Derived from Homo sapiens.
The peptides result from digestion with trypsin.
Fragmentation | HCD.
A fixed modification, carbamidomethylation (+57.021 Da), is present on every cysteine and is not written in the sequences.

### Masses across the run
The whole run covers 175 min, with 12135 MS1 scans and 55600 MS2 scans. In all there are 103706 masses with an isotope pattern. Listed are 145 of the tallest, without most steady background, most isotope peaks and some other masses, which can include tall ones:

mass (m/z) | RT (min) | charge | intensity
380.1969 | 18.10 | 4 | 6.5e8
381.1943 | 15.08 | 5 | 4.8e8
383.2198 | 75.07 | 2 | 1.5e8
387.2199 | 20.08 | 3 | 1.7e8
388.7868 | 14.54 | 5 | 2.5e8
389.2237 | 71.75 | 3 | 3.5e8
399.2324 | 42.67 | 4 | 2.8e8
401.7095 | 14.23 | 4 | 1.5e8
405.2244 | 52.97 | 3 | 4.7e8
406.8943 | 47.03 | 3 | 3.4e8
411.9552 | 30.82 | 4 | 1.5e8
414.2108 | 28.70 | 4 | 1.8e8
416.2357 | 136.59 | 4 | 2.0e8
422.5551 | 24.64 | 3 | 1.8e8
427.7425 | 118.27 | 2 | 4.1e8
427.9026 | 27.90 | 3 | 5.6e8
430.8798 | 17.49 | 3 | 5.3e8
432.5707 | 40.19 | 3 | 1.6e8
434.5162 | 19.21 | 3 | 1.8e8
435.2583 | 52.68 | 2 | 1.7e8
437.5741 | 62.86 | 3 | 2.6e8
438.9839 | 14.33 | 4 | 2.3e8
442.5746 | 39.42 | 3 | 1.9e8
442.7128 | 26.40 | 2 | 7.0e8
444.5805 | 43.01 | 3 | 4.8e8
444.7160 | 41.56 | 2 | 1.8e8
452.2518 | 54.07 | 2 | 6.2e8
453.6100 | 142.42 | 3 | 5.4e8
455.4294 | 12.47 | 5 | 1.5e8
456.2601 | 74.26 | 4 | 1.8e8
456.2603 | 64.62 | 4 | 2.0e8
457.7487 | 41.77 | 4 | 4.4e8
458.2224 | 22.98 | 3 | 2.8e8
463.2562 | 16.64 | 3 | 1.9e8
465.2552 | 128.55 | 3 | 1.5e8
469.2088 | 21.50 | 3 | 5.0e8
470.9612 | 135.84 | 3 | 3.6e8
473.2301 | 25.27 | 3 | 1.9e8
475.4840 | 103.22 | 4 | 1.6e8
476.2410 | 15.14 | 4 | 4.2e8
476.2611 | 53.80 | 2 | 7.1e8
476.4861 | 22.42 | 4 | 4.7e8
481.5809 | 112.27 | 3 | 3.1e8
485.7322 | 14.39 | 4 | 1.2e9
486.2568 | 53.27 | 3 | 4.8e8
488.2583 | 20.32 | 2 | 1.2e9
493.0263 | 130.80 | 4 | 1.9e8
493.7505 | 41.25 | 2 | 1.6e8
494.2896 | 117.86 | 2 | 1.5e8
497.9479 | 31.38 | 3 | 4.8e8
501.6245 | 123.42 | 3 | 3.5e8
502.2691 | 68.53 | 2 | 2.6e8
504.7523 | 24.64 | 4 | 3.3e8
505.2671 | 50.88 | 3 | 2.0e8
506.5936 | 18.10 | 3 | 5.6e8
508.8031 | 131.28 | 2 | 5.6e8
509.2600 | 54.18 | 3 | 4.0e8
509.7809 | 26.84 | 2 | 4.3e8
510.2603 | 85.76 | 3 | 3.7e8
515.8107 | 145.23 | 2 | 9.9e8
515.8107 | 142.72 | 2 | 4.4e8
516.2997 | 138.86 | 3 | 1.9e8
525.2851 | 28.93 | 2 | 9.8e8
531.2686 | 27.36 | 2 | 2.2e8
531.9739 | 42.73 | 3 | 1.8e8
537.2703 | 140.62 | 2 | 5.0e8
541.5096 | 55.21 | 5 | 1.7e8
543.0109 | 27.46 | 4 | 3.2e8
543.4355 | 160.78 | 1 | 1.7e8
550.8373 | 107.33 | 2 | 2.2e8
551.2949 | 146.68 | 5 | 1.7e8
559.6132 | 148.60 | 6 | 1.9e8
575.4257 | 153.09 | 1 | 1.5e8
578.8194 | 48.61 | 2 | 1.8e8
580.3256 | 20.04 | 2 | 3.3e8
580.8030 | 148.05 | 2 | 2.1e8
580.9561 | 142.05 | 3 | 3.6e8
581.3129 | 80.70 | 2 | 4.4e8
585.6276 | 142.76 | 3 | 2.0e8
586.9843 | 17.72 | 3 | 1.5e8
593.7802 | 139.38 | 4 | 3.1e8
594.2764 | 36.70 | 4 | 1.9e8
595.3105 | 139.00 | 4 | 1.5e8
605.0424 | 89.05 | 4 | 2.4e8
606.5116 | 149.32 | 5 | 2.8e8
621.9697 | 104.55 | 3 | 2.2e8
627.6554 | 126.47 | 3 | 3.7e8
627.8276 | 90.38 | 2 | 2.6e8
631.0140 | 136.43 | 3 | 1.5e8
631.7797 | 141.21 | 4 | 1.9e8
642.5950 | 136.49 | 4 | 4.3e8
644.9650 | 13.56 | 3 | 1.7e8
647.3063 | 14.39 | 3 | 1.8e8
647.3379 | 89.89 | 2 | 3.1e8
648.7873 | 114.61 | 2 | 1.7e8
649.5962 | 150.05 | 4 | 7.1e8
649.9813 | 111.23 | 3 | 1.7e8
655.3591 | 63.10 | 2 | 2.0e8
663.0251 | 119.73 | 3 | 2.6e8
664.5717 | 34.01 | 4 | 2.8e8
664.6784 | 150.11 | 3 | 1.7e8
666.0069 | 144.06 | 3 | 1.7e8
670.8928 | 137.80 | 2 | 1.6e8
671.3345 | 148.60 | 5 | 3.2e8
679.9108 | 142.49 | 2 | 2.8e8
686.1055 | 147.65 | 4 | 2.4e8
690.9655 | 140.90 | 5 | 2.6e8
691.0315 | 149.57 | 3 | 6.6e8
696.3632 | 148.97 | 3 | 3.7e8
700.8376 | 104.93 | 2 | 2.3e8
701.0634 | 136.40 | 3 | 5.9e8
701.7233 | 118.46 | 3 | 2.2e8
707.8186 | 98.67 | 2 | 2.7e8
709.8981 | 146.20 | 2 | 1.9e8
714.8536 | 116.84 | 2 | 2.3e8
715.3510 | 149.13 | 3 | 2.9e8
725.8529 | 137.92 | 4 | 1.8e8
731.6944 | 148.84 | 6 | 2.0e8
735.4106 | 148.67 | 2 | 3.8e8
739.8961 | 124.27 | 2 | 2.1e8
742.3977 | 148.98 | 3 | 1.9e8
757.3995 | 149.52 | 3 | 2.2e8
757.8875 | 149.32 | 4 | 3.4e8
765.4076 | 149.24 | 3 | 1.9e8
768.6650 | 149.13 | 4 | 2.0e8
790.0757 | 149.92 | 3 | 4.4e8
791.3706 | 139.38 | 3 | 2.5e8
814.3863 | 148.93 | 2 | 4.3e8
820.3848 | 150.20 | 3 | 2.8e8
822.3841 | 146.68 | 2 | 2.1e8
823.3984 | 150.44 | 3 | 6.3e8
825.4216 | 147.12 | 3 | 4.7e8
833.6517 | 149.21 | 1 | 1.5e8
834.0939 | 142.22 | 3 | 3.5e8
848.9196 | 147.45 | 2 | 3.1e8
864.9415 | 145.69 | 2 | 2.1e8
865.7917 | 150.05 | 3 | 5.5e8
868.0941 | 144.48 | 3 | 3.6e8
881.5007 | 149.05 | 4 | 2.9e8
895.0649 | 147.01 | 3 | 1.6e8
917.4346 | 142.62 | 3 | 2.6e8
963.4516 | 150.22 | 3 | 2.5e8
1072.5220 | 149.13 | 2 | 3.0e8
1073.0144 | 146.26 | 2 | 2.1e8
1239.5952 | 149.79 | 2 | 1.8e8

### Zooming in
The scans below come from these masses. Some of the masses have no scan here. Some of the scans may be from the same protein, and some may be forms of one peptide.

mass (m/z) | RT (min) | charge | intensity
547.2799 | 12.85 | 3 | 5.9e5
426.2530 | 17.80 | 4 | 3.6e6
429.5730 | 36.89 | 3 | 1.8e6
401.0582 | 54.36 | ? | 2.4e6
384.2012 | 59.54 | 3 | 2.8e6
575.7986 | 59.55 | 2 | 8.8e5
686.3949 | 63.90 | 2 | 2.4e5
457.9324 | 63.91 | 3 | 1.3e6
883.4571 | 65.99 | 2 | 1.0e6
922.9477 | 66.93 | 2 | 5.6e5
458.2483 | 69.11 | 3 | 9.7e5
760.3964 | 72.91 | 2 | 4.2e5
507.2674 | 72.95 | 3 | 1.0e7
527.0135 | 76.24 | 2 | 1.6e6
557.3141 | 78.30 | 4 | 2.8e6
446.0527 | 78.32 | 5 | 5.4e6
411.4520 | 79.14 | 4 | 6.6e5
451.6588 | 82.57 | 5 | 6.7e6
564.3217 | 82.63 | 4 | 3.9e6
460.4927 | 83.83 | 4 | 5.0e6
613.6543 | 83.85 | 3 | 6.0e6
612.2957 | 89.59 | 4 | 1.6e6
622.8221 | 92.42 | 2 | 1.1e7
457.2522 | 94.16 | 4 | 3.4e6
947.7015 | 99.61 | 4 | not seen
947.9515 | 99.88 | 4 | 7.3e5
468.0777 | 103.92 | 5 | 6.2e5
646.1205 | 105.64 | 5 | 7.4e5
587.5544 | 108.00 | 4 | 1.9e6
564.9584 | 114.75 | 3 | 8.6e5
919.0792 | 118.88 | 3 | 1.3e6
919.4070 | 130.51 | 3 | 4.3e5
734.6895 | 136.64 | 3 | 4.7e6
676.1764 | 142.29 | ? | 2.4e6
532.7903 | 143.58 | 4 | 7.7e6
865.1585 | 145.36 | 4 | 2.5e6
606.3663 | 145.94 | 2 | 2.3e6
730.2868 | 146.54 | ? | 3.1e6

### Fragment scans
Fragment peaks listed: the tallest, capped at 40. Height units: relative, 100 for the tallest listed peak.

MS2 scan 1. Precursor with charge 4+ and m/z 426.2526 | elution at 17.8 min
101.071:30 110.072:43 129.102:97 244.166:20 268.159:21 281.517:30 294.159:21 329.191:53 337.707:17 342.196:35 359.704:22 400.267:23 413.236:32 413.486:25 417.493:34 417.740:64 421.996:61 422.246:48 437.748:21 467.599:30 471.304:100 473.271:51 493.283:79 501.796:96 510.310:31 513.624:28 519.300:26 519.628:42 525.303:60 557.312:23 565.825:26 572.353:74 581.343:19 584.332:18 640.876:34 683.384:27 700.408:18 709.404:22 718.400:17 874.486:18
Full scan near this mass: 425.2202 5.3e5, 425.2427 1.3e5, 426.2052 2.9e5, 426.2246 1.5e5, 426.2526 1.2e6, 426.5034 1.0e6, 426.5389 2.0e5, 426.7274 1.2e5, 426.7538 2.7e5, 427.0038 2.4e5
Peak assignments:
- y2 +PK, 244.166
- y3 +R, 400.267
- y4 +A, 471.304
- y5 +T, 572.353
- y6 +Q, 700.408
- y10++, 584.332
- y11++ +L, 640.876
- y12++ +H, 709.404
- y12+++, 473.271
- y14+++ +GV, 525.303
- b4, 422.246
- b9++, 501.796
- b10++ +Q, 565.825
- b14+++, 519.300
- y1-H2O, 129.102
- y6-NH3, 683.384
- y6-NH3++, 342.196
- b6-NH3++, 337.707
- b9-NH3++, 493.283
- b10-NH3++, 557.312
- prec-NH3++++, 421.996
- internal TAR, 329.191
- Imm-Q, 101.071
- Imm-H, 110.072
Proposed sequence: KGVHLRPVN[+0.9840]QTARPK (probable)
From: Shootin-1 (SHTN1, A0MZ66)

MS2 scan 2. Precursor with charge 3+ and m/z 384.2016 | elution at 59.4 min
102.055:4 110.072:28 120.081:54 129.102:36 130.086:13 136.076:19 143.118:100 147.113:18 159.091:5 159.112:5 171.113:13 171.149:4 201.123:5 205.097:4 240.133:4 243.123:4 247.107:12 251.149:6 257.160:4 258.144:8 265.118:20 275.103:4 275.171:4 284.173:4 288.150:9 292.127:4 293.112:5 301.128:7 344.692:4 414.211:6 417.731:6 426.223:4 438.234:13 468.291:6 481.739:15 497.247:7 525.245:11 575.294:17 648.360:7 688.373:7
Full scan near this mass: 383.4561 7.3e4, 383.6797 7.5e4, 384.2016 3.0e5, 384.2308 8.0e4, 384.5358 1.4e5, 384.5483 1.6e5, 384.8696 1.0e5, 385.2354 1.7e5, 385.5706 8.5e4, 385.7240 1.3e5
Peak assignments:
- y1 +K, 147.113
- y2 +Q, 275.171
- y3 +Y, 438.234
- y4 +H, 575.294
- y4++, 288.150
- y5 +L, 688.373
- y5++, 344.692
- y6++ +Y, 426.223
- b2 +GI, 171.113
- y1-H2O, 129.102
- y1-NH3, 130.086
- y2-H2O, 257.160
- y2-NH3, 258.144
- y7-H2O++, 481.739
- a2, 143.118
- internal LH, 251.149
- internal EY-CO, 265.118
- internal EY-H2O, 275.103
- internal YQ, 292.127
- internal EY, 293.112
- internal HY, 301.128
- internal YLH, 414.211
- Imm-E, 102.055
- Imm-H, 110.072
- Imm-Y, 136.076
Proposed sequence: GIEYLHYQK (secure)
From: Calcium/calmodulin-dependent protein kinase kinase 2 (CAMKK2, Q96RR4)

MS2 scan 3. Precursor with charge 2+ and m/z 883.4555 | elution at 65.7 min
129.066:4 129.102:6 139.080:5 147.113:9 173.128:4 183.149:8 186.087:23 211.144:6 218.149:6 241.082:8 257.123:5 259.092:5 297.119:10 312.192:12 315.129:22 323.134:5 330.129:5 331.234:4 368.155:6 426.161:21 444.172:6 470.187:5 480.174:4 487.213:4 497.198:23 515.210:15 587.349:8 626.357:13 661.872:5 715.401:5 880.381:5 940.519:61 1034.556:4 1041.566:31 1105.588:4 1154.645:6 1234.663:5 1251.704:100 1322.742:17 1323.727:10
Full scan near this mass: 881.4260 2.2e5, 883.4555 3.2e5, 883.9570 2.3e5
Peak assignments:
- y1 +K, 147.113
- y2 +A, 218.149
- y3 +L, 331.234
- y6 +GQA, 587.349
- y7 +Q, 715.401
- y9 +PQ, 940.519
- y10 +T, 1041.566
- y11 +I, 1154.645
- y12 +P, 1251.704
- y12++, 626.357
- y13 +A, 1322.742
- y13++, 661.872
- b3 +EQG, 315.129
- b4 +Q[+0.9840], 444.172
- b5 +A, 515.210
- y1-H2O, 129.102
- b2-NH3, 241.082
- b3-H2O, 297.119
- b4-H2O, 426.161
- b5-H2O, 497.198
- a5, 487.213
- internal PI-CO, 183.149
- internal QG, 186.087
- internal PI, 211.144
- internal QQ, 257.123
- internal PIT, 312.192
Proposed sequence: EQGQ[+0.9840]APITPQQGQALAK (favoured) / EQ[+0.9840]GQAPITPQQGQALAK (outside chance)
From: Rho-related GTP-binding protein RhoG (RHOG, P84095)

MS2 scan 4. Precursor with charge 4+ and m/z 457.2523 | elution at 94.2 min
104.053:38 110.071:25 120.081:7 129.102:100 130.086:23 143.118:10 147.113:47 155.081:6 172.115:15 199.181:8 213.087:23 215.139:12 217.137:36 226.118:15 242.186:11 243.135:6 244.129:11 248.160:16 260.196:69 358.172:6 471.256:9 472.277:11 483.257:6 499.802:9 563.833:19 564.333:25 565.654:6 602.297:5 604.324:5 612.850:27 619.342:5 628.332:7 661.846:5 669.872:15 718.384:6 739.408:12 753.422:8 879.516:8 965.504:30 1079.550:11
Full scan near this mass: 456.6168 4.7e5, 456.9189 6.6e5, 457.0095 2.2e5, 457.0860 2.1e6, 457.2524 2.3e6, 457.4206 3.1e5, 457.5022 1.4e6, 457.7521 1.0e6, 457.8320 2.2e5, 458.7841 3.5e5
Peak assignments:
- y1 +K, 147.113
- y2 +I, 260.196
- y4 +PD, 472.277
- y9++, 499.802
- y11++ +PE, 612.850
- y12++ +N, 669.872
- y15+++ +LDK, 565.654
- b5, 602.297
- b11++, 628.332
- y1-H2O, 129.102
- y1-NH3, 130.086
- y2-H2O, 242.186
- a2, 217.137
- internal PD, 213.087
- internal DK, 244.129
- internal DKN, 358.172
- internal LDKN, 471.256
- Imm-M, 104.053
Proposed sequence: MLDKNPETRIGVPDIK (secure)
From: Calcium/calmodulin-dependent protein kinase kinase 1 (CAMKK1, Q8N5S9)

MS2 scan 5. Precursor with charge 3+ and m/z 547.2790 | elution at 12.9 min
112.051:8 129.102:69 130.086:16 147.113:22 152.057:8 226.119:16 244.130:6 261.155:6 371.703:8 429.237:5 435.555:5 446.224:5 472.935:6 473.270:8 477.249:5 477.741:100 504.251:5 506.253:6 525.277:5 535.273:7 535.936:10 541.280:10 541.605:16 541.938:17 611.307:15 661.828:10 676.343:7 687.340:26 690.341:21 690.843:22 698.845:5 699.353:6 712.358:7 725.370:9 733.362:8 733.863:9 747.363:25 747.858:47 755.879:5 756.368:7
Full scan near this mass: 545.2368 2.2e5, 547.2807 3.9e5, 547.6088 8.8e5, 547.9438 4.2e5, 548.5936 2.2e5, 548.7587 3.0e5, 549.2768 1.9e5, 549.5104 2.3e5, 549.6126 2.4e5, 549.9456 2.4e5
Peak assignments:
- y1 +K, 147.113
- y2 +N, 261.155
- y7, 687.340
- b7++, 371.703
- b9++ +PN, 477.249
- b12++ +GPN, 611.307
- b13++ +T, 661.828
- b14++ +G, 690.341
- b15++ +N, 747.363
- y1-H2O, 129.102
- y1-NH3, 130.086
- y2-NH3, 244.130
- b7-NH3, 725.370
- prec-H2O+++, 541.280
- prec-NH3+++, 541.605
- prec-NH3+++ isotope, 541.938
- b14++ isotope, 690.843
Proposed sequence: [+42.0106]-ASRGATRPNGPNTGNK (probable)
From: Ras-related protein Rab-5A (RAB5A, P20339)

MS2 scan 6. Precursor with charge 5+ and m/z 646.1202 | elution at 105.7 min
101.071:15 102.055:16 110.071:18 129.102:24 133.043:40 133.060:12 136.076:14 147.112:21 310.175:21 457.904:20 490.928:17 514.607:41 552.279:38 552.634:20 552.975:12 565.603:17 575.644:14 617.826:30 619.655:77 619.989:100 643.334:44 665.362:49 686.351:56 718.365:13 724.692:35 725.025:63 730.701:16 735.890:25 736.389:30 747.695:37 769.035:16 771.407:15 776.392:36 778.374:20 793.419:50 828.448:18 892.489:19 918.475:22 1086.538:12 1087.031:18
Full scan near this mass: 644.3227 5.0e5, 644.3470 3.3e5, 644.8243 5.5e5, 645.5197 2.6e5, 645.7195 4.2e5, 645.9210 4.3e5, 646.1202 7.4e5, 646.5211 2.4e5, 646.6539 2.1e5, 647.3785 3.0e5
Peak assignments:
- y1 +K, 147.112
- y2 +Y, 310.175
- y4 +NQ, 552.279
- y5 +L, 665.362
- y6 +Q, 793.419
- y7 +V, 892.489
- b10++, 617.826
- b11++ +H, 686.351
- b11+++, 457.904
- b12++ +V, 735.890
- b12+++, 490.928
- b13++ +A, 771.407
- b13+++, 514.607
- b16+++ +ISD, 619.655
- b17+++ +A, 643.334
- b19++ +ED, 1086.538
- b19+++, 724.692
- y1-H2O, 129.102
- y6-NH3, 776.392
- Imm-Q, 101.071
- Imm-E, 102.055
- Imm-H, 110.071
- Imm-C(cam), 133.043
- Imm-Y, 136.076
- b16+++ isotope, 619.989
- b19+++ isotope, 725.025
- b12++ isotope, 736.389
- b19++ isotope, 1087.031
Proposed sequence: AWRRPTIESHHVAISDAEDCVQLNQYK isolated at M+3 (secure)
From: Calcium/calmodulin-dependent protein kinase kinase 1 (CAMKK1, Q8N5S9)

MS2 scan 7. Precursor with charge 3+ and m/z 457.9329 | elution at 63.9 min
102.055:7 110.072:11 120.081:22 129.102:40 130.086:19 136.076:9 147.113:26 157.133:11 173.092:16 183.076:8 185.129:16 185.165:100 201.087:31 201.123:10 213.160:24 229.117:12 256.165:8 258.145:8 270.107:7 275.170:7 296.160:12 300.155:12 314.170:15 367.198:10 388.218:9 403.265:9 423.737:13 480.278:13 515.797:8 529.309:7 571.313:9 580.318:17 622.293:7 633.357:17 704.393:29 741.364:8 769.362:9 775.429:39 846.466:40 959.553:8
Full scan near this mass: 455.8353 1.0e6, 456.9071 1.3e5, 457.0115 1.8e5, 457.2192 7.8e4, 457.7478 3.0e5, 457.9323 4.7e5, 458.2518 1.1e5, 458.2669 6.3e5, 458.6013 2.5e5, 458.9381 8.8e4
Peak assignments:
- y1 +K, 147.113
- y2 +Q, 275.170
- y3 +K, 403.265
- y5 +TE, 633.357
- y6 +A, 704.393
- y7 +A, 775.429
- y7++, 388.218
- y8 +A, 846.466
- y8++, 423.737
- y9 +L, 959.553
- y9++, 480.278
- y10++ +A, 515.797
- y11++ +E, 580.318
- b2 +LV, 213.160
- y1-H2O, 129.102
- y1-NH3, 130.086
- y2-NH3, 258.145
- y11-H2O++, 571.313
- a2, 185.165
- internal AL-CO, 157.133
- internal AT, 173.092
- internal EA-H2O, 183.076
- internal AL, 185.129
- internal EA, 201.087
- internal VE-CO, 201.123
- internal VE, 229.117
- internal ALA, 256.165
- internal EAL-H2O, 296.160
- internal VEA, 300.155
- internal EAL, 314.170
- Imm-E, 102.055
Proposed sequence: LVEALAAATEKQK (secure)
From: Tudor-interacting repair regulator protein (NUDT16L1, Q9BRJ7)

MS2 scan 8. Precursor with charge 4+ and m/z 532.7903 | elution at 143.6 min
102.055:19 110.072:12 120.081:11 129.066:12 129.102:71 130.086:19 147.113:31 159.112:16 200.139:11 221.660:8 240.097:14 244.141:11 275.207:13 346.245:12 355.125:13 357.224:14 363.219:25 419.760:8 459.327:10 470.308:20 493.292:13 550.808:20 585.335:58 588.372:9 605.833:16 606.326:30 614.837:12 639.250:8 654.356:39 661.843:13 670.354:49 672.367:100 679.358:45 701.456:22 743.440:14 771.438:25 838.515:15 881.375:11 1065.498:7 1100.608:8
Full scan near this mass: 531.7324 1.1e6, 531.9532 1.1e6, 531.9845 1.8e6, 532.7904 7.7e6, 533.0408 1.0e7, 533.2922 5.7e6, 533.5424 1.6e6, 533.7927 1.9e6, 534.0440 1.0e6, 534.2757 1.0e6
Peak assignments:
- y1 +K, 147.113
- y2 +K, 275.207
- y3 +A, 346.245
- y4 +I, 459.327
- y5 +E, 588.372
- y6 +L, 701.456
- y7 +H, 838.515
- y7++, 419.760
- y8++ +F, 493.292
- y9 +D, 1100.608
- y9++, 550.808
- y10++ +Q, 614.837
- y11++ +E, 679.358
- b2 +SR, 244.141
- b3 +L, 357.224
- b4 +L, 470.308
- b5 +D, 585.335
- b6 +S, 672.367
- b7 +V, 771.438
- y1-H2O, 129.102
- y1-NH3, 130.086
- y10-H2O++, 605.833
- y10-NH3++, 606.326
- y11-H2O++, 670.354
- b6-H2O, 654.356
- a7, 743.440
- internal AK, 200.139
- Imm-E, 102.055
- Imm-H, 110.072
- Imm-F, 120.081
Proposed sequence: SRLLDSVEQDFHLEIAKK (secure)
From: Twinfilin-2 (TWF2, Q6IBS0)

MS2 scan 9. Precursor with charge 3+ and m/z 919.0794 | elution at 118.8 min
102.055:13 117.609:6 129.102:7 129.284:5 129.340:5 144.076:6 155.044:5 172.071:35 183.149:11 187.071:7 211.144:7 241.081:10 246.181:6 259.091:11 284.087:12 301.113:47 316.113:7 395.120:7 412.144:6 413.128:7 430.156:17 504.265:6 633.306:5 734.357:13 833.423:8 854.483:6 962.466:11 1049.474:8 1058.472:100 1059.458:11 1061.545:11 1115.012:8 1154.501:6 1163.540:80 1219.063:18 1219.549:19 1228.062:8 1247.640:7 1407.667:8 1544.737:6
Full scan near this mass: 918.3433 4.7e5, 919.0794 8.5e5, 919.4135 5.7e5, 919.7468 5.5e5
Peak assignments:
- y2 +VK, 246.181
- y4 +EE, 504.265
- y5 +E, 633.306
- y6 +T, 734.357
- y7 +V, 833.423
- y8 +E, 962.466
- y11 +SVV, 1247.640
- y12 +C, 1407.667
- y13 +H, 1544.737
- y18++, 1058.472
- y19++ +L, 1115.012
- y20++ +P, 1163.540
- y21++ +E, 1228.062
- b2 +NG, 172.071
- b3 +E, 301.113
- b4 +E, 430.156
- y1-H2O, 129.102
- y18-H2O++, 1049.474
- y21-H2O++, 1219.063
- y21-NH3++, 1219.549
- b2-NH3, 155.044
- b3-NH3, 284.087
- b4-H2O, 412.144
- b4-NH3, 413.128
- a2, 144.076
- internal PL-CO, 183.149
- internal GE, 187.071
- internal PL, 211.144
- internal EE-H2O, 241.081
- internal EE, 259.091
- internal GEE, 316.113
- Imm-E, 102.055
Proposed sequence: NGEEPLPSEEEHCSVVEVTEEEVK (secure)
From: Calcium/calmodulin-dependent protein kinase kinase 1 (CAMKK1, Q8N5S9)

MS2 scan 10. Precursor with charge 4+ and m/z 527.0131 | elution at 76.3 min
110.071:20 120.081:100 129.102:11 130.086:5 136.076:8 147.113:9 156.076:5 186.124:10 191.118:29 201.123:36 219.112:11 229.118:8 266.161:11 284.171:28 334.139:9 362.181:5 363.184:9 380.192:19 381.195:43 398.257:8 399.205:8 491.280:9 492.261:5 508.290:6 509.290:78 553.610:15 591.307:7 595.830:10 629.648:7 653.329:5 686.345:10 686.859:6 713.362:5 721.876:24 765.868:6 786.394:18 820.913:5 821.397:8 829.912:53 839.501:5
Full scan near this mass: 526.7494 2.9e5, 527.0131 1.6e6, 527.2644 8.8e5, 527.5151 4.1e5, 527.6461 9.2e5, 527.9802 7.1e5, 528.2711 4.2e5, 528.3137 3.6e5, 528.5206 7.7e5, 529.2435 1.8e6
Peak assignments:
- y1 +K, 147.113
- y13++, 721.876
- y14++ +E, 786.394
- y15++ +S, 829.912
- y15+++, 553.610
- y16+++ +L, 591.307
- y17+++ +D, 629.648
- y18+++ +A, 653.329
- b2 +FA, 219.112
- b3 +D, 334.139
- y1-H2O, 129.102
- y1-NH3, 130.086
- y2-NH3, 201.123
- y13-NH3++, 713.362
- y15-H2O++, 820.913
- y15-NH3++, 821.397
- a2, 191.118
- internal DL, 229.118
- Imm-F, 120.081
Proposed sequence: FADLSEAANRN[+0.9840]NDALRQAK (outside chance) / FADLSEAAN[+0.9840]RNNDALRQAK (outside chance) / FADLSEAANRNN[+0.9840]DALRQAK (outside chance) / FADLSEAANRNNDALRQ[+0.9840]AK (outside chance)
From: Vimentin (VIM, P08670)

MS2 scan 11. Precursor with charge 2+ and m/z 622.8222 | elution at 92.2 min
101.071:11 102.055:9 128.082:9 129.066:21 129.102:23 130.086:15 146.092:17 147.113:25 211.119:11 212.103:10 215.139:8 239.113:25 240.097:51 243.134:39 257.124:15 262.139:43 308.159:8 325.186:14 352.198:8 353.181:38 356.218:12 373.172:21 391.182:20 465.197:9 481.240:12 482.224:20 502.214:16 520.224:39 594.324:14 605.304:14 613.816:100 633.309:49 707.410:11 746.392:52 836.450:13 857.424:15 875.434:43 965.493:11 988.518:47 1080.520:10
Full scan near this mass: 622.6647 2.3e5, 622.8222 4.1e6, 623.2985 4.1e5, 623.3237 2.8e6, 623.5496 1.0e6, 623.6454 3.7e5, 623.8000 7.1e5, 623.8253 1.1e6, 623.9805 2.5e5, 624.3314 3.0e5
Peak assignments:
- y1 +K, 147.113
- y2 +D, 262.139
- y3 +E, 391.182
- y4 +E, 520.224
- y5 +L, 633.309
- y6 +L, 746.392
- y7 +E, 875.434
- y8 +L, 988.518
- b2 +QQ, 257.124
- y1-H2O, 129.102
- y1-NH3, 130.086
- y3-H2O, 373.172
- y4-H2O, 502.214
- y7-H2O, 857.424
- b2-H2O, 239.113
- b2-NH3, 240.097
- b3-H2O, 352.198
- b3-NH3, 353.181
- b4-H2O, 481.240
- b4-NH3, 482.224
- b5-H2O, 594.324
- b6-H2O, 707.410
- b7-H2O, 836.450
- b8-H2O, 965.493
- b9-H2O, 1080.520
- a1, 101.071
- prec-H2O++, 613.816
- internal LE-CO, 215.139
- internal LE, 243.134
- internal LEL, 356.218
- Imm-E, 102.055
Proposed sequence: QQLELLEEDK (secure)
From: Shootin-1 (SHTN1, A0MZ66)

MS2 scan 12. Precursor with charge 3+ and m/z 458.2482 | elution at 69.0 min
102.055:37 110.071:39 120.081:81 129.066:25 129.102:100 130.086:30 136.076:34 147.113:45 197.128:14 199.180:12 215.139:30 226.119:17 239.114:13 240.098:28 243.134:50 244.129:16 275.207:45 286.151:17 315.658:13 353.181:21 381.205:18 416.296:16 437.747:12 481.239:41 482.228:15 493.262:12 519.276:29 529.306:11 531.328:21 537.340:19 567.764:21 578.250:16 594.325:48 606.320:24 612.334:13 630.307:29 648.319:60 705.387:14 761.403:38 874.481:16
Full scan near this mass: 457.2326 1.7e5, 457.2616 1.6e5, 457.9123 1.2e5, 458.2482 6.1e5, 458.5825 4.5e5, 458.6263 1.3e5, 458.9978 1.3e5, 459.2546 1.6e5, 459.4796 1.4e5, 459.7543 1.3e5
Relative to scan 11, this peptide measures about 128.09 Da heavier. The peaks in common include that scan's y1. Moved by the same mass: scan 11's y3 to 519.276 (y4 here), y4 to 648.319 (y5 here), y5 to 761.403 (y6 here), y6 to 874.481 (y7 here).
Peak assignments:
- y1 +K, 147.113
- y2 +K, 275.207
- y4 +ED, 519.276
- y5 +E, 648.319
- y6 +L, 761.403
- y6++, 381.205
- y7 +L, 874.481
- y7++, 437.747
- b5, 612.334
- y1-H2O, 129.102
- y1-NH3, 130.086
- y5-H2O, 630.307
- y5-H2O++, 315.658
- y8-H2O++, 493.262
- b2-H2O, 239.114
- b2-NH3, 240.098
- b3-NH3, 353.181
- b4-H2O, 481.239
- b4-NH3, 482.228
- b5-H2O, 594.325
- internal LE-CO, 215.139
- internal LE, 243.134
- internal DK, 244.129
- Imm-E, 102.055
Proposed sequence: QQLELLEEDKK (secure)
From: Shootin-1 (SHTN1, A0MZ66)

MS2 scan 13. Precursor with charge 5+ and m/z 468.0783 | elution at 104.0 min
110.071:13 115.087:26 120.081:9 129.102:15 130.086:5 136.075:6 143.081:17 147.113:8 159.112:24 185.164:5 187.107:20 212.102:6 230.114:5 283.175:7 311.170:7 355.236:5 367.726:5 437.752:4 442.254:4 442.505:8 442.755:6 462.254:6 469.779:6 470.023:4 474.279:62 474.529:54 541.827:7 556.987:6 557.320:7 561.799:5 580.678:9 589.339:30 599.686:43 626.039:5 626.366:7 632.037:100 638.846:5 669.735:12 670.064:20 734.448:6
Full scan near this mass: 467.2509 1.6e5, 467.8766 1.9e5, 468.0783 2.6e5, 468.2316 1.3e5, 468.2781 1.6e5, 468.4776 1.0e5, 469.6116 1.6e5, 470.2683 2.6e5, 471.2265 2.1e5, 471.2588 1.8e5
Peak assignments:
- y1 +K, 147.113
- y10++, 541.827
- y16+++, 580.678
- y17+++ +G, 599.686
- y18+++ +P, 632.037
- y19+++ +I, 669.735
- b2 +AA, 143.081
- b3 +S, 230.114
- y1-H2O, 129.102
- y1-NH3, 130.086
- b3-H2O, 212.102
- b4-H2O, 311.170
- a2, 115.087
- internal SV-CO, 159.112
- internal SV, 187.107
- y19+++ isotope, 670.064
Proposed sequence: AASVIPGSTSRLLPARPSLSARK isolated at M+1 (probable)
From: Calcium/calmodulin-dependent protein kinase kinase 1 (CAMKK1, Q8N5S9)

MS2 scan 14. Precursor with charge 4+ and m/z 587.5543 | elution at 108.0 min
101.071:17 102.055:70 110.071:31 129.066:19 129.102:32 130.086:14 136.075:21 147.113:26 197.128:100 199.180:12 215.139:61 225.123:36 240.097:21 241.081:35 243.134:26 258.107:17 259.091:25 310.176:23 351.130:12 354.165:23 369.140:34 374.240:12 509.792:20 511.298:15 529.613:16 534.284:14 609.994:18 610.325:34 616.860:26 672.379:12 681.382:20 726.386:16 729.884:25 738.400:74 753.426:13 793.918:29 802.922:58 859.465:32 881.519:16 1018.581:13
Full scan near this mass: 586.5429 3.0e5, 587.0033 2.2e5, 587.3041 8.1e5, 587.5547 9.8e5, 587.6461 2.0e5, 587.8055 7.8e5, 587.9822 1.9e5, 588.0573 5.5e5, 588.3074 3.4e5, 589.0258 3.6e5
Peak assignments:
- y1 +K, 147.113
- y3 +NL, 374.240
- y4 +H, 511.298
- y6 +EI, 753.426
- y7 +K, 881.519
- y8 +H, 1018.581
- y8++, 509.792
- y10++ +TL, 616.860
- y11++ +E, 681.382
- y12++ +N, 738.400
- y13++ +E, 802.922
- y14++ +L, 859.465
- b2 +EL, 243.134
- y1-H2O, 129.102
- y1-NH3, 130.086
- y11-H2O++, 672.379
- y12-NH3++, 729.884
- y13-H2O++, 793.918
- b2-H2O, 225.123
- b3-H2O, 354.165
- a1, 102.055
- a2, 215.139
- internal EQ-H2O, 240.097
- internal EE-H2O, 241.081
- internal EQ, 258.107
- internal EE, 259.091
- Imm-Q, 101.071
- Imm-H, 110.071
Proposed sequence: ELEEQLENETLHKEIHNLK isolated at M+1 (secure)
From: Shootin-1 (SHTN1, A0MZ66)

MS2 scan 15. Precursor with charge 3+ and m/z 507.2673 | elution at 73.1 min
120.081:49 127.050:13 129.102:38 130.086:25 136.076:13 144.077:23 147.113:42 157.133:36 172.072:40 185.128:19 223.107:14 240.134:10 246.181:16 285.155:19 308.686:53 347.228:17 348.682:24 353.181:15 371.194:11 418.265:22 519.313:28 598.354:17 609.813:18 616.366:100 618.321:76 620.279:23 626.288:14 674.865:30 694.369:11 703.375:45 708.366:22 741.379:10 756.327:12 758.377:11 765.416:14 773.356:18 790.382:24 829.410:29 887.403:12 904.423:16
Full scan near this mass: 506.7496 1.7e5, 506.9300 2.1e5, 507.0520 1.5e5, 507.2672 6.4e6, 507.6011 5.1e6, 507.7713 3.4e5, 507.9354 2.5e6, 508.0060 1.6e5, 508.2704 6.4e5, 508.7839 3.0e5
Peak assignments:
- y1 +K, 147.113
- y2 +V, 246.181
- y3 +T, 347.228
- y4 +A, 418.265
- y5 +T, 519.313
- y6 +P, 616.366
- y6++, 308.686
- y11++, 618.321
- y12++ +L, 674.865
- y13++ +G, 703.375
- b2 +NG, 172.072
- b3 +L, 285.155
- b7, 790.382
- b8 +N, 904.423
- y1-H2O, 129.102
- y1-NH3, 130.086
- y6-H2O, 598.354
- y11-NH3++, 609.813
- y13-H2O++, 694.369
- b6-NH3, 626.288
- b7-NH3, 773.356
- b8-NH3, 887.403
- a2, 144.077
- internal PTAT, 371.194
- Imm-F, 120.081
Proposed sequence: NGLSRDFNPTATVK (secure)
From: Hexokinase-1 (HK1, P19367)

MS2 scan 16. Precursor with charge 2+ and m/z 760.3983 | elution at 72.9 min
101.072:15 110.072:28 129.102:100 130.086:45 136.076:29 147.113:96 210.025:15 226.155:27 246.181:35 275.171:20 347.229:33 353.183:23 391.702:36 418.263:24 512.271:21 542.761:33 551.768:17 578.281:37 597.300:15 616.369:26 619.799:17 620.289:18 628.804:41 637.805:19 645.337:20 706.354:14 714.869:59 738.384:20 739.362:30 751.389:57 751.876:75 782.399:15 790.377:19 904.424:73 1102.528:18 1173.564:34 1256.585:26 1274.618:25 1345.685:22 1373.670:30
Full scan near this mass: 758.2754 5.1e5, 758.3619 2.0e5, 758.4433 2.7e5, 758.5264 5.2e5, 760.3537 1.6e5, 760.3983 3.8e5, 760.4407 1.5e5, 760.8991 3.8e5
The same neutral mass as scan 15, at another charge and at about the same time. Recurring here: that scan's b7, b8, y1, y2, y3, y4 and y6.
Peak assignments:
- y1 +K, 147.113
- y2 +V, 246.181
- y3 +T, 347.229
- y4 +A, 418.263
- y6 +PT, 616.369
- b7, 790.377
- b8 +N, 904.424
- b10 +PT, 1102.528
- b10++, 551.768
- b11 +A, 1173.564
- b12 +T, 1274.618
- b12++, 637.805
- b13 +V, 1373.670
- y1-H2O, 129.102
- y1-NH3, 130.086
- b10-H2O++, 542.761
- b11-H2O++, 578.281
- b12-H2O, 1256.585
- b12-H2O++, 628.804
- a13, 1345.685
- prec-H2O++, 751.389
- prec-NH3++, 751.876
Proposed sequence: NGLSRDFNPTATVK (probable)
From: Hexokinase-1 (HK1, P19367)

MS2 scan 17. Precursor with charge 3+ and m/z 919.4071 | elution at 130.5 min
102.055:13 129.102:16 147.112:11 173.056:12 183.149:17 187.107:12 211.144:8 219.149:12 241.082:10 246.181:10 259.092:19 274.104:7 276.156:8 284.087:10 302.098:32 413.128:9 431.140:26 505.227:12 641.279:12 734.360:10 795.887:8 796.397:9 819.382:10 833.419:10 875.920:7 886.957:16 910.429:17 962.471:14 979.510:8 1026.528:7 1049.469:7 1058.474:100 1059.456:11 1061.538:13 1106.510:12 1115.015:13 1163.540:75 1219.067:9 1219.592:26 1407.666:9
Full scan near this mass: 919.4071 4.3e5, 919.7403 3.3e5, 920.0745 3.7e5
Compared with scan 9, the neutral mass is about 0.98 Da heavier. Shared peaks include that scan's y2, y6, y7, y8, y12, y18++, y19++ and y20++. Shifted by that mass: scan 9's b2 to 173.056, b3 to 302.098, b4 to 431.140.
Peak assignments:
- y1 +K, 147.112
- y2 +V, 246.181
- y6, 734.360
- y7 +V, 833.419
- y8 +E, 962.471
- y9 +V, 1061.538
- y12 +CSV, 1407.666
- y18++, 1058.474
- y19++ +L, 1115.015
- y20++ +P, 1163.540
- b2 +N[+0.9840]G, 173.056
- b3 +E, 302.098
- b4 +E, 431.140
- b6 +PL, 641.279
- y1-H2O, 129.102
- y18-H2O++, 1049.469
- y19-NH3++, 1106.510
- y21-H2O++, 1219.067
- b3-H2O, 284.087
- b4-H2O, 413.128
- a3, 274.104
- internal PL-CO, 183.149
- internal SV, 187.107
- internal PL, 211.144
- internal EE-H2O, 241.082
- internal EE, 259.092
- Imm-E, 102.055
Proposed sequence: N[+0.9840]GEEPLPSEEEHCSVVEVTEEEVK (secure)
From: Calcium/calmodulin-dependent protein kinase kinase 1 (CAMKK1, Q8N5S9)

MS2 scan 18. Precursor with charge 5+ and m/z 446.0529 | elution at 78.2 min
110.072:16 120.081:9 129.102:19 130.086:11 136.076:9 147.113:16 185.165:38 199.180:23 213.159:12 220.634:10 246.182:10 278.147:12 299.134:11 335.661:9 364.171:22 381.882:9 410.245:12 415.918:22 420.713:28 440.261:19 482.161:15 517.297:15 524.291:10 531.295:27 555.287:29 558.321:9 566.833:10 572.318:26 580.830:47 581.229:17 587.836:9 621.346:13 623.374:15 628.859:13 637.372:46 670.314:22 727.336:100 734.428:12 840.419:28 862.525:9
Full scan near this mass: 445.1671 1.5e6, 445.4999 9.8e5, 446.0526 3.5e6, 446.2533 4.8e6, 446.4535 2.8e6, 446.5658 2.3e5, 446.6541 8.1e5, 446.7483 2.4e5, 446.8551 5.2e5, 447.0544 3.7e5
Peak assignments:
- y1 +K, 147.113
- y2 +V, 246.182
- y4 +GH, 440.261
- y4++, 220.634
- y5 +D, 555.287
- y5++, 278.147
- y6 +D, 670.314
- y6++, 335.661
- y7 +G, 727.336
- y7++, 364.171
- y8 +L, 840.419
- y8++, 420.713
- b2 +IV, 213.159
- b5 +HRD, 621.346
- b6 +I, 734.428
- b7 +K, 862.525
- b10++ +PSN, 580.830
- b11++ +L, 637.372
- y1-H2O, 129.102
- y1-NH3, 130.086
- b10-NH3++, 572.318
- b11-NH3++, 628.859
- a2, 185.165
- internal PSN, 299.134
- Imm-H, 110.072
Proposed sequence: IVHRDIKPSNLLLGDDGHVK (secure)
From: Calcium/calmodulin-dependent protein kinase kinase 1 (CAMKK1, Q8N5S9)

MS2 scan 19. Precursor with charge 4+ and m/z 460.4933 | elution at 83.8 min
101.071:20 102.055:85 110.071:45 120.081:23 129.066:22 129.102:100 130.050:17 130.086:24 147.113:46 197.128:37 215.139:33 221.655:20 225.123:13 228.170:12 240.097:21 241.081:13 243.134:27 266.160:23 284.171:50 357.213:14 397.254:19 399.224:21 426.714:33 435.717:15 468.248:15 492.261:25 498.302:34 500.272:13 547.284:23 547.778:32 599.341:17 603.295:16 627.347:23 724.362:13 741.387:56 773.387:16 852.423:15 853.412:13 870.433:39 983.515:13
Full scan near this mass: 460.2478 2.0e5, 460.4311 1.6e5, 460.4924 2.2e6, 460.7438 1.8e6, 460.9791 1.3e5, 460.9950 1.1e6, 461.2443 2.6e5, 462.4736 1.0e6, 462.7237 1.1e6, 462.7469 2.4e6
Peak assignments:
- y1 +K, 147.113
- y2 +H, 284.171
- y3 +L, 397.254
- y4 +T, 498.302
- y5 +E, 627.347
- y6 +N, 741.387
- y7 +E, 870.433
- y7++, 435.717
- y8 +L, 983.515
- y8++, 492.261
- b2 +VK, 228.170
- b3 +E, 357.213
- b5 +LE, 599.341
- y1-H2O, 129.102
- y1-NH3, 130.086
- y2-H2O, 266.160
- y6-NH3, 724.362
- y7-H2O, 852.423
- y7-NH3, 853.412
- y7-H2O++, 426.714
- y9-H2O++, 547.284
- y9-NH3++, 547.778
- internal TL-H2O, 197.128
- internal TL, 215.139
- internal EL-H2O, 225.123
- internal EL, 243.134
- internal KELE, 500.272
- Imm-Q, 101.071
- Imm-E, 102.055
- Imm-H, 110.071
Proposed sequence: VKELEEQLENETLHK (secure)
From: Shootin-1 (SHTN1, A0MZ66)

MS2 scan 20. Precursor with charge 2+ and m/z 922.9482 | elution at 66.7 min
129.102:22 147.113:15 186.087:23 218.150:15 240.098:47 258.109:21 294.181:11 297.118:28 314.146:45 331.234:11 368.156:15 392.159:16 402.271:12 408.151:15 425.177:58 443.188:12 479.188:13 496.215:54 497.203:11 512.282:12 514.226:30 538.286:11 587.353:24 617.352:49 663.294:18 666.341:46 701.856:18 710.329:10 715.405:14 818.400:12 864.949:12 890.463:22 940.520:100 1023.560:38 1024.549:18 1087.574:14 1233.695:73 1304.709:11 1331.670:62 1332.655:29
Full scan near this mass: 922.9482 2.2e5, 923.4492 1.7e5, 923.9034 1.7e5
Peak assignments:
- y1 +K, 147.113
- y2 +A, 218.150
- y3 +L, 331.234
- y4 +A, 402.271
- y6 +GQ, 587.353
- y7 +Q, 715.405
- y9 +PQ, 940.520
- y12 +PIT[+79.9663], 1331.670
- y12++, 666.341
- y13++ +A, 701.856
- b2 +EQ, 258.109
- b4 +GQ, 443.188
- b5 +A, 514.226
- y1-H2O, 129.102
- y10-H3PO4, 1023.560
- y10-H3PO4++, 512.282
- y12-H3PO4, 1233.695
- y12-H3PO4++, 617.352
- b2-H2O, 240.098
- b3-H2O, 297.118
- b4-H2O, 425.177
- b5-H2O, 496.215
- b5-NH3, 497.203
- internal QG, 186.087
- internal QGQ, 314.146
- internal PIT[+79.9663], 392.159
Proposed sequence: EQGQAPIT[+79.9663]PQQGQALAK (secure)
From: Rho-related GTP-binding protein RhoG (RHOG, P84095)

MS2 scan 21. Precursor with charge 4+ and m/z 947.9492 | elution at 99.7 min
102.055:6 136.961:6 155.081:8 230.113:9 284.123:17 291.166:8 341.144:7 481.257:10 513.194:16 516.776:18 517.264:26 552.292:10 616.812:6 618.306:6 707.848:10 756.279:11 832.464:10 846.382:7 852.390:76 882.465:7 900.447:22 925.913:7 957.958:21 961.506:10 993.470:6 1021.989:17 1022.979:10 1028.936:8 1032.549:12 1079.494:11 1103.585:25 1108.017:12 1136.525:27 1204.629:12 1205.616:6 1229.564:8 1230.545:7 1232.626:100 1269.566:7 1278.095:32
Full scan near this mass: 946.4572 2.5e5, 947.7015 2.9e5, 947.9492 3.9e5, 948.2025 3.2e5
Peak assignments:
- y3 +SGK, 291.166
- y5 +PE, 517.264
- y6 +T, 618.306
- y14++, 707.848
- y19++, 900.447
- y20++ +D, 957.958
- y21++ +A, 993.470
- y22++ +G, 1021.989
- y23++ +D, 1079.494
- y24++ +G, 1108.017
- y25++ +G, 1136.525
- y27++ +GE, 1229.564
- y28++ +P, 1278.095
- y28+++, 852.390
- b2 +TQ, 230.113
- b7, 832.464
- b8 +E, 961.506
- b8++, 481.257
- b9 +A, 1032.549
- b9++, 516.776
- b10 +A, 1103.585
- b10++, 552.292
- b11 +E, 1232.626
- b11++, 616.812
- b21++, 1022.979
- y28-NH3++, 1269.566
- a11, 1204.629
- internal PG, 155.081
- internal EPG, 284.123
- internal PGEG, 341.144
- internal PGEGGD, 513.194
- Imm-E, 102.055
Proposed sequence: TQSFRIVEAAEPGEGGDGADGSAAVGPGRETQATPESGK isolated at M+2 (secure)
From: Diacylglycerol kinase theta (DGKQ, P52824)

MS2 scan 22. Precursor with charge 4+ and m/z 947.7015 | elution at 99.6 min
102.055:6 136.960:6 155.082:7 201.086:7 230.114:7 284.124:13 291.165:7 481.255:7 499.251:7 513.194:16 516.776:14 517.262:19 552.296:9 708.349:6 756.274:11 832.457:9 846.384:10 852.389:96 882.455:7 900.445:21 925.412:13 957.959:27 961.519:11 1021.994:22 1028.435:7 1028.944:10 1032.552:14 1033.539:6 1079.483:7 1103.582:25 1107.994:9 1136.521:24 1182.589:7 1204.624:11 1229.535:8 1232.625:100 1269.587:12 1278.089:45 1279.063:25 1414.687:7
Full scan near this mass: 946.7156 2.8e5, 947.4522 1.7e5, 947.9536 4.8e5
Peak assignments:
- y3 +SGK, 291.165
- y5 +PE, 517.262
- y14, 1414.687
- y19++, 900.445
- y20++ +D, 957.959
- y22++ +GA, 1021.994
- y23++ +D, 1079.483
- y24++ +G, 1107.994
- y25++ +G, 1136.521
- y27++ +GE, 1229.535
- y28++ +P, 1278.089
- y28+++, 852.389
- b2 +TQ, 230.114
- b7, 832.457
- b8 +E, 961.519
- b8++, 481.255
- b9 +A, 1032.552
- b9++, 516.776
- b10 +A, 1103.582
- b10++, 552.296
- b11 +E, 1232.625
- y5-H2O, 499.251
- y28-NH3++, 1269.587
- a11, 1204.624
- internal PG, 155.082
- internal EA, 201.086
- internal EPG, 284.124
- internal PGEGGD, 513.194
- Imm-E, 102.055
Proposed sequence: TQSFRIVEAAEPGEGGDGADGSAAVGPGRETQATPESGK isolated at M+1 (probable)
From: Diacylglycerol kinase theta (DGKQ, P52824)

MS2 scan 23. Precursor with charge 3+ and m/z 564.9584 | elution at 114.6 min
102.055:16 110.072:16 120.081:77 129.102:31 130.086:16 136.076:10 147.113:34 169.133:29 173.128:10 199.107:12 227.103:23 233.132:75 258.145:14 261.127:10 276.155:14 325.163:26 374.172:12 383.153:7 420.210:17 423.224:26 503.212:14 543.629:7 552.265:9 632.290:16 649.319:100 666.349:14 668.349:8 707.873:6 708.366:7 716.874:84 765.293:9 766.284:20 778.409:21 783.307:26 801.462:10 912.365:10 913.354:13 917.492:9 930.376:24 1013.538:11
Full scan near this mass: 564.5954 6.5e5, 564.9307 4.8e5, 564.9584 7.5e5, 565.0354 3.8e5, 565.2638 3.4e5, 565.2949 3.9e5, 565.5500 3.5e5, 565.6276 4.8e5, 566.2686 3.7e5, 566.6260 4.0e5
Peak assignments:
- y1 +K, 147.113
- y2 +E, 276.155
- y4 +GS, 420.210
- y6 +PD, 632.290
- y12++, 668.349
- y13++ +P, 716.874
- b2 +M[+15.9949]L, 261.127
- y1-H2O, 129.102
- y1-NH3, 130.086
- y2-H2O, 258.145
- y13-H2O++, 707.873
- y13-NH3++, 708.366
- a2, 233.132
- prec-CH4SO+++, 543.629
- internal PT, 199.107
- Imm-E, 102.055
- Imm-F, 120.081
Proposed sequence: M[+15.9949]LPTFVRSIPDGSEK (probable)
From: Hexokinase-1 (HK1, P19367)
Probably mixed in: QVHCEEFIPEFEK/3 at m/z 564.60, with y3 423.224, y4 552.265, y5 649.319, b6 783.307, b7 930.376

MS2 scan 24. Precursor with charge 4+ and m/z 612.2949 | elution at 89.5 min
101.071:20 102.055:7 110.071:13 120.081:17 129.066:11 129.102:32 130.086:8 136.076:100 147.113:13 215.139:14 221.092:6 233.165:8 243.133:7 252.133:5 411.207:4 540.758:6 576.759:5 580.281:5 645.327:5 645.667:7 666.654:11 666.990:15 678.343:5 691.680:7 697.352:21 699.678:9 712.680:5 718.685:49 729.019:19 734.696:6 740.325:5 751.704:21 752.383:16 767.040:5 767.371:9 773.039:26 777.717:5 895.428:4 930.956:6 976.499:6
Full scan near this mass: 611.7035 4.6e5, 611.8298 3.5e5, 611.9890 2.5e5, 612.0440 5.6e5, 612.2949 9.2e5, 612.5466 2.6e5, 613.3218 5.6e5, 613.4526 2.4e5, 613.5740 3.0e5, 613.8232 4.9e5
Peak assignments:
- y1 +K, 147.113
- y6++, 411.207
- y9++ +SED, 576.759
- y16+++, 666.654
- y17+++ +V, 699.678
- y18+++ +G, 718.685
- y19+++ +Y, 773.039
- b2 +GA, 129.066
- y1-H2O, 129.102
- y1-NH3, 130.086
- a2, 101.071
- internal YG, 221.092
- Imm-E, 102.055
- Imm-H, 110.071
- Imm-Y, 136.076
- y16+++ isotope, 666.990
Proposed sequence: GAYGVVRLAYNESEDRHYAM[+15.9949]K isolated at M+1 (probable)
From: Calcium/calmodulin-dependent protein kinase kinase 1 (CAMKK1, Q8N5S9)

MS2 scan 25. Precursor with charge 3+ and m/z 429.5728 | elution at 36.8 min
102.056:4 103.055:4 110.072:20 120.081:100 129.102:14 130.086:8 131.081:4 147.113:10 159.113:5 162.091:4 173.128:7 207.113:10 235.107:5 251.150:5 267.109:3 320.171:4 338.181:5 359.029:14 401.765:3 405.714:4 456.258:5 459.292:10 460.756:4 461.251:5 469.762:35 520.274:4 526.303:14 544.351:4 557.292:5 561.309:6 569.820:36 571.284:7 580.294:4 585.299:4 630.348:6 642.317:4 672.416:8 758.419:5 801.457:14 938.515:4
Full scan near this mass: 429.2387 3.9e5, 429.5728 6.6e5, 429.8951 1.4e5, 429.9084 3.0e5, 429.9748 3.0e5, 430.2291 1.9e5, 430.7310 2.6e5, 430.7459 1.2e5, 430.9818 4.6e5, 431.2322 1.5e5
Peak assignments:
- y1 +K, 147.113
- y4 +QRL, 544.351
- y5 +Q, 672.416
- y6 +E, 801.457
- y7 +H, 938.515
- y7++, 469.762
- y8++ +L, 526.303
- y9++ +S, 569.820
- b2 +FS, 235.107
- y1-H2O, 129.102
- y1-NH3, 130.086
- y7-H2O++, 460.756
- y7-NH3++, 461.251
- y9-NH3++, 561.309
- a2, 207.113
- internal LH, 251.150
- internal HE, 267.109
- internal SLH-H2O, 320.171
- internal SLH, 338.181
- Imm-E, 102.056
- Imm-H, 110.072
- Imm-F, 120.081
Proposed sequence: FSLHEQQRLK isolated at M+1 (secure)
From: TBC1 domain family member 4 (TBC1D4, O60343)

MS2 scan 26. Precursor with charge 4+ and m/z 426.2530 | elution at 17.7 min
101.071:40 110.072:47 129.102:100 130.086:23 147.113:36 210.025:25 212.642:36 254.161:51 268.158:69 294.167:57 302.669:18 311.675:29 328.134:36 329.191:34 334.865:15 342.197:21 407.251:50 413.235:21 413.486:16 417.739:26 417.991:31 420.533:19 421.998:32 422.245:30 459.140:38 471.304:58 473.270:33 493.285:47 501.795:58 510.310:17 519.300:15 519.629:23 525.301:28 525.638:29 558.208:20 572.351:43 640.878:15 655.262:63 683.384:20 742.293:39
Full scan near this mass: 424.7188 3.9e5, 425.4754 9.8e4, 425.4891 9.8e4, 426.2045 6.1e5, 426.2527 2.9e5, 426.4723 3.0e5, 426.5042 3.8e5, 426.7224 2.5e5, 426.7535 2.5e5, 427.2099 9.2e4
The same precursor as scan 1 and at about the same time. The peaks in common include that scan's b4, b9++, b14+++, y4, y5, y11++, y12+++ and y14+++.
Peak assignments:
- y1 +K, 147.113
- y4 +ARP, 471.304
- y5 +T, 572.351
- y11++, 640.878
- y12+++ +H, 473.270
- y14+++ +GV, 525.301
- b4, 422.245
- b9++, 501.795
- b9+++, 334.865
- b14+++, 519.300
- y1-H2O, 129.102
- y1-NH3, 130.086
- y6-NH3, 683.384
- y6-NH3++, 342.197
- b9-NH3++, 493.285
- prec-NH3++++, 421.998
- internal TAR, 329.191
- internal HLR, 407.251
- Imm-Q, 101.071
- Imm-H, 110.072
- y14+++ isotope, 525.638
Proposed sequence: KGVHLRPVN[+0.9840]QTARPK (probable)
From: Shootin-1 (SHTN1, A0MZ66)

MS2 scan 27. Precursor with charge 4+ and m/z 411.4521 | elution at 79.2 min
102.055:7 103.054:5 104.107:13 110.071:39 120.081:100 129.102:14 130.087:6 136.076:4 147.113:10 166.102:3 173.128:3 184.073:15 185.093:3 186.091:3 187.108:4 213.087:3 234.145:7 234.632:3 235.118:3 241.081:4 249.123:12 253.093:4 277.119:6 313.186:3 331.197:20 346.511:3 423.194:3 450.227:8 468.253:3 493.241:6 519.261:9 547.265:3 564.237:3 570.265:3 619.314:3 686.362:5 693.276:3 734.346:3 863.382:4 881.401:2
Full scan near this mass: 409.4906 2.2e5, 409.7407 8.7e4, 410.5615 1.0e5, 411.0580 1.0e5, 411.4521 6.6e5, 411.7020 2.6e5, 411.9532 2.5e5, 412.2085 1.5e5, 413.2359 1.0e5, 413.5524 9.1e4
Peak assignments:
- y1 +K, 147.113
- y2 +S, 234.145
- y3 +P, 331.197
- y3++, 166.102
- y4 +H, 468.253
- y4++, 234.632
- y6 +AF, 686.362
- y9++ +HDV, 519.261
- y9+++, 346.511
- y11++ +SI, 619.314
- b2 +FE, 277.119
- y1-H2O, 129.102
- y1-NH3, 130.087
- y3-H2O, 313.186
- a2, 249.123
- internal PS, 185.093
- internal HP, 235.118
- internal HD, 253.093
- Imm-E, 102.055
- Imm-H, 110.071
- Imm-F, 120.081
Proposed sequence: FEESIHDVAFHPSK (secure)
From: Striatin (STRN, O43815)

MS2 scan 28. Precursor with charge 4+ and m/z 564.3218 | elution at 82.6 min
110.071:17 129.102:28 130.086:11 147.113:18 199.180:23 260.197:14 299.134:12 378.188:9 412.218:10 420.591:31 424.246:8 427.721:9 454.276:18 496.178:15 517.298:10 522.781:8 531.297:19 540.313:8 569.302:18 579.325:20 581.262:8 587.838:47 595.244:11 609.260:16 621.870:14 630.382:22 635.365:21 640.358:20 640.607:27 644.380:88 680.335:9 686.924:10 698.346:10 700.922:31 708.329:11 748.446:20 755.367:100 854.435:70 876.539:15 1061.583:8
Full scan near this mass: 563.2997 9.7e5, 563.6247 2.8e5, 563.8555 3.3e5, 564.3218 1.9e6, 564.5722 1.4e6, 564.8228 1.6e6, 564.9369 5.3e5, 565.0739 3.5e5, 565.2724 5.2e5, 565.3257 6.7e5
Peak assignments:
- y1 +K, 147.113
- y2 +I, 260.197
- y4 +GH, 454.276
- y5 +D, 569.302
- y6 +E, 698.346
- y7 +G, 755.367
- y7++, 378.188
- y8 +V, 854.435
- y8++, 427.721
- b5, 635.365
- b6 +I, 748.446
- b7 +K, 876.539
- b10++ +PSN, 587.838
- b11++ +L, 644.380
- b12++ +L, 700.922
- y1-H2O, 129.102
- y1-NH3, 130.086
- y6-H2O, 680.335
- b10-NH3++, 579.325
- a2, 199.180
- internal PSN, 299.134
- internal PSNL, 412.218
- Imm-H, 110.071
Proposed sequence: IIHRDIKPSNLLVGEDGHIK (secure)
From: Calcium/calmodulin-dependent protein kinase kinase 2 (CAMKK2, Q96RR4)

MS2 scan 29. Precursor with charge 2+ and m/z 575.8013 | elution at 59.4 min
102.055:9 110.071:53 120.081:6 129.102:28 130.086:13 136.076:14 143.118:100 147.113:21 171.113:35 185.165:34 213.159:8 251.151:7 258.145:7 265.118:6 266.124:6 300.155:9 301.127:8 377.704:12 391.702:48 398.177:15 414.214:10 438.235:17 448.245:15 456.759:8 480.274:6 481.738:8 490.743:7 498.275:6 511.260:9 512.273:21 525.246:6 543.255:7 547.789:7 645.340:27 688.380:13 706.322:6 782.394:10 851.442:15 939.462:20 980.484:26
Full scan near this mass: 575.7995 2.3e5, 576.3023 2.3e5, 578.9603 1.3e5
Same neutral mass as scan 2, at another charge and at about the same time. Shared peaks include scan 2's b2, y1, y3 and y5.
Peak assignments:
- y1 +K, 147.113
- y3 +YQ, 438.235
- y5 +LH, 688.380
- y6 +Y, 851.442
- y7 +E, 980.484
- y7++, 490.743
- b2 +GI, 171.113
- b3 +E, 300.155
- y1-H2O, 129.102
- y1-NH3, 130.086
- y2-NH3, 258.145
- y7-H2O++, 481.738
- a2, 143.118
- internal LH, 251.151
- internal HY, 301.127
- internal YLH, 414.214
- internal EYLH, 543.255
- Imm-E, 102.055
- Imm-H, 110.071
- Imm-Y, 136.076
Proposed sequence: GIEYLHYQK (probable)
From: Calcium/calmodulin-dependent protein kinase kinase 2 (CAMKK2, Q96RR4)

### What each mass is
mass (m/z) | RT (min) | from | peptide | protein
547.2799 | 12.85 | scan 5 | [+42.0106]-ASRGATRPNGPNTGNK | RAB5A
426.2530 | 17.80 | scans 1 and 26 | KGVHLRPVN[+0.9840]QTARPK | SHTN1
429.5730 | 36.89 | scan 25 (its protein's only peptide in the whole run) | FSLHEQQRLK isolated at M+1 | TBC1D4 (rests on one peptide)
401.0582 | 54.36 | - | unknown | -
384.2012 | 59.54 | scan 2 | GIEYLHYQK | CAMKK2
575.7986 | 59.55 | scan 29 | GIEYLHYQK | CAMKK2
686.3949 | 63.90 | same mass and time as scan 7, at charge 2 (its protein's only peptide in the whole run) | LVEALAAATEKQK | NUDT16L1 (rests on one peptide)
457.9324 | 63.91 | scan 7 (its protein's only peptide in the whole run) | LVEALAAATEKQK | NUDT16L1 (rests on one peptide)
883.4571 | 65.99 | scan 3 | EQGQ[+0.9840]APITPQQGQALAK (site uncertain) | RHOG
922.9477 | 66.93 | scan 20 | EQGQAPIT[+79.9663]PQQGQALAK | RHOG
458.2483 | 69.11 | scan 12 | QQLELLEEDKK | SHTN1
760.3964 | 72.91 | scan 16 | NGLSRDFNPTATVK | HK1
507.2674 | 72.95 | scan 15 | NGLSRDFNPTATVK | HK1
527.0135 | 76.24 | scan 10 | FADLSEAANRN[+0.9840]NDALRQAK (site uncertain) | VIM
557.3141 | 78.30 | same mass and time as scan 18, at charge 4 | IVHRDIKPSNLLLGDDGHVK | CAMKK1
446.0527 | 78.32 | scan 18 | IVHRDIKPSNLLLGDDGHVK | CAMKK1
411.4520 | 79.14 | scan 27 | FEESIHDVAFHPSK | STRN
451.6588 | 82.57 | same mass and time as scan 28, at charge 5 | IIHRDIKPSNLLVGEDGHIK | CAMKK2
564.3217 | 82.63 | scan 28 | IIHRDIKPSNLLVGEDGHIK | CAMKK2
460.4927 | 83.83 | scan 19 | VKELEEQLENETLHK | SHTN1
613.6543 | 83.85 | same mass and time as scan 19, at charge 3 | VKELEEQLENETLHK | SHTN1
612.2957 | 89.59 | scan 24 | GAYGVVRLAYNESEDRHYAM[+15.9949]K isolated at M+1 | CAMKK1
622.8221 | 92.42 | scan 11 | QQLELLEEDK | SHTN1
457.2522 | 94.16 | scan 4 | MLDKNPETRIGVPDIK | CAMKK1
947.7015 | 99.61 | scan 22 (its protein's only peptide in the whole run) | TQSFRIVEAAEPGEGGDGADGSAAVGPGRETQATPESGK isolated at M+1 | DGKQ (rests on one peptide)
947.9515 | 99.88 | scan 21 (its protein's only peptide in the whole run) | TQSFRIVEAAEPGEGGDGADGSAAVGPGRETQATPESGK isolated at M+2 | DGKQ (rests on one peptide)
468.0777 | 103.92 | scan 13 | AASVIPGSTSRLLPARPSLSARK isolated at M+1 | CAMKK1
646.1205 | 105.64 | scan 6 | AWRRPTIESHHVAISDAEDCVQLNQYK isolated at M+3 | CAMKK1
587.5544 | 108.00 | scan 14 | ELEEQLENETLHKEIHNLK isolated at M+1 | SHTN1
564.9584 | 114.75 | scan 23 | M[+15.9949]LPTFVRSIPDGSEK | HK1
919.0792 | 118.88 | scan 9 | NGEEPLPSEEEHCSVVEVTEEEVK | CAMKK1
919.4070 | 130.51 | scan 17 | N[+0.9840]GEEPLPSEEEHCSVVEVTEEEVK | CAMKK1
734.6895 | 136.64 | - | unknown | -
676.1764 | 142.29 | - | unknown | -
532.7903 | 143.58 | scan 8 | SRLLDSVEQDFHLEIAKK | TWF2
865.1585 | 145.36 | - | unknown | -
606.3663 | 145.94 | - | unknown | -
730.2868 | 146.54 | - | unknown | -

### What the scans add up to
- Scans 1, 11, 12, 14, 19 and 26: 5 peptides of Shootin-1 (SHTN1, A0MZ66). These scans cover residues 287-318 and 419-433 of its 631 residues.
- Scans 2, 28 and 29: 2 peptides of Calcium/calmodulin-dependent protein kinase kinase 2 (CAMKK2, Q96RR4). These scans cover residues 299-327 of its 588 residues.
- Scans 4, 6, 9, 13, 17, 18 and 24: 6 peptides of Calcium/calmodulin-dependent protein kinase kinase 1 (CAMKK1, Q8N5S9). These scans cover residues 50-72, 103-129, 137-157, 271-290, 389-404 and 412-435 of its 505 residues.
- Scans 15, 16 and 23: 2 peptides of Hexokinase-1 (HK1, P19367). These scans cover residues 49-77 of its 917 residues.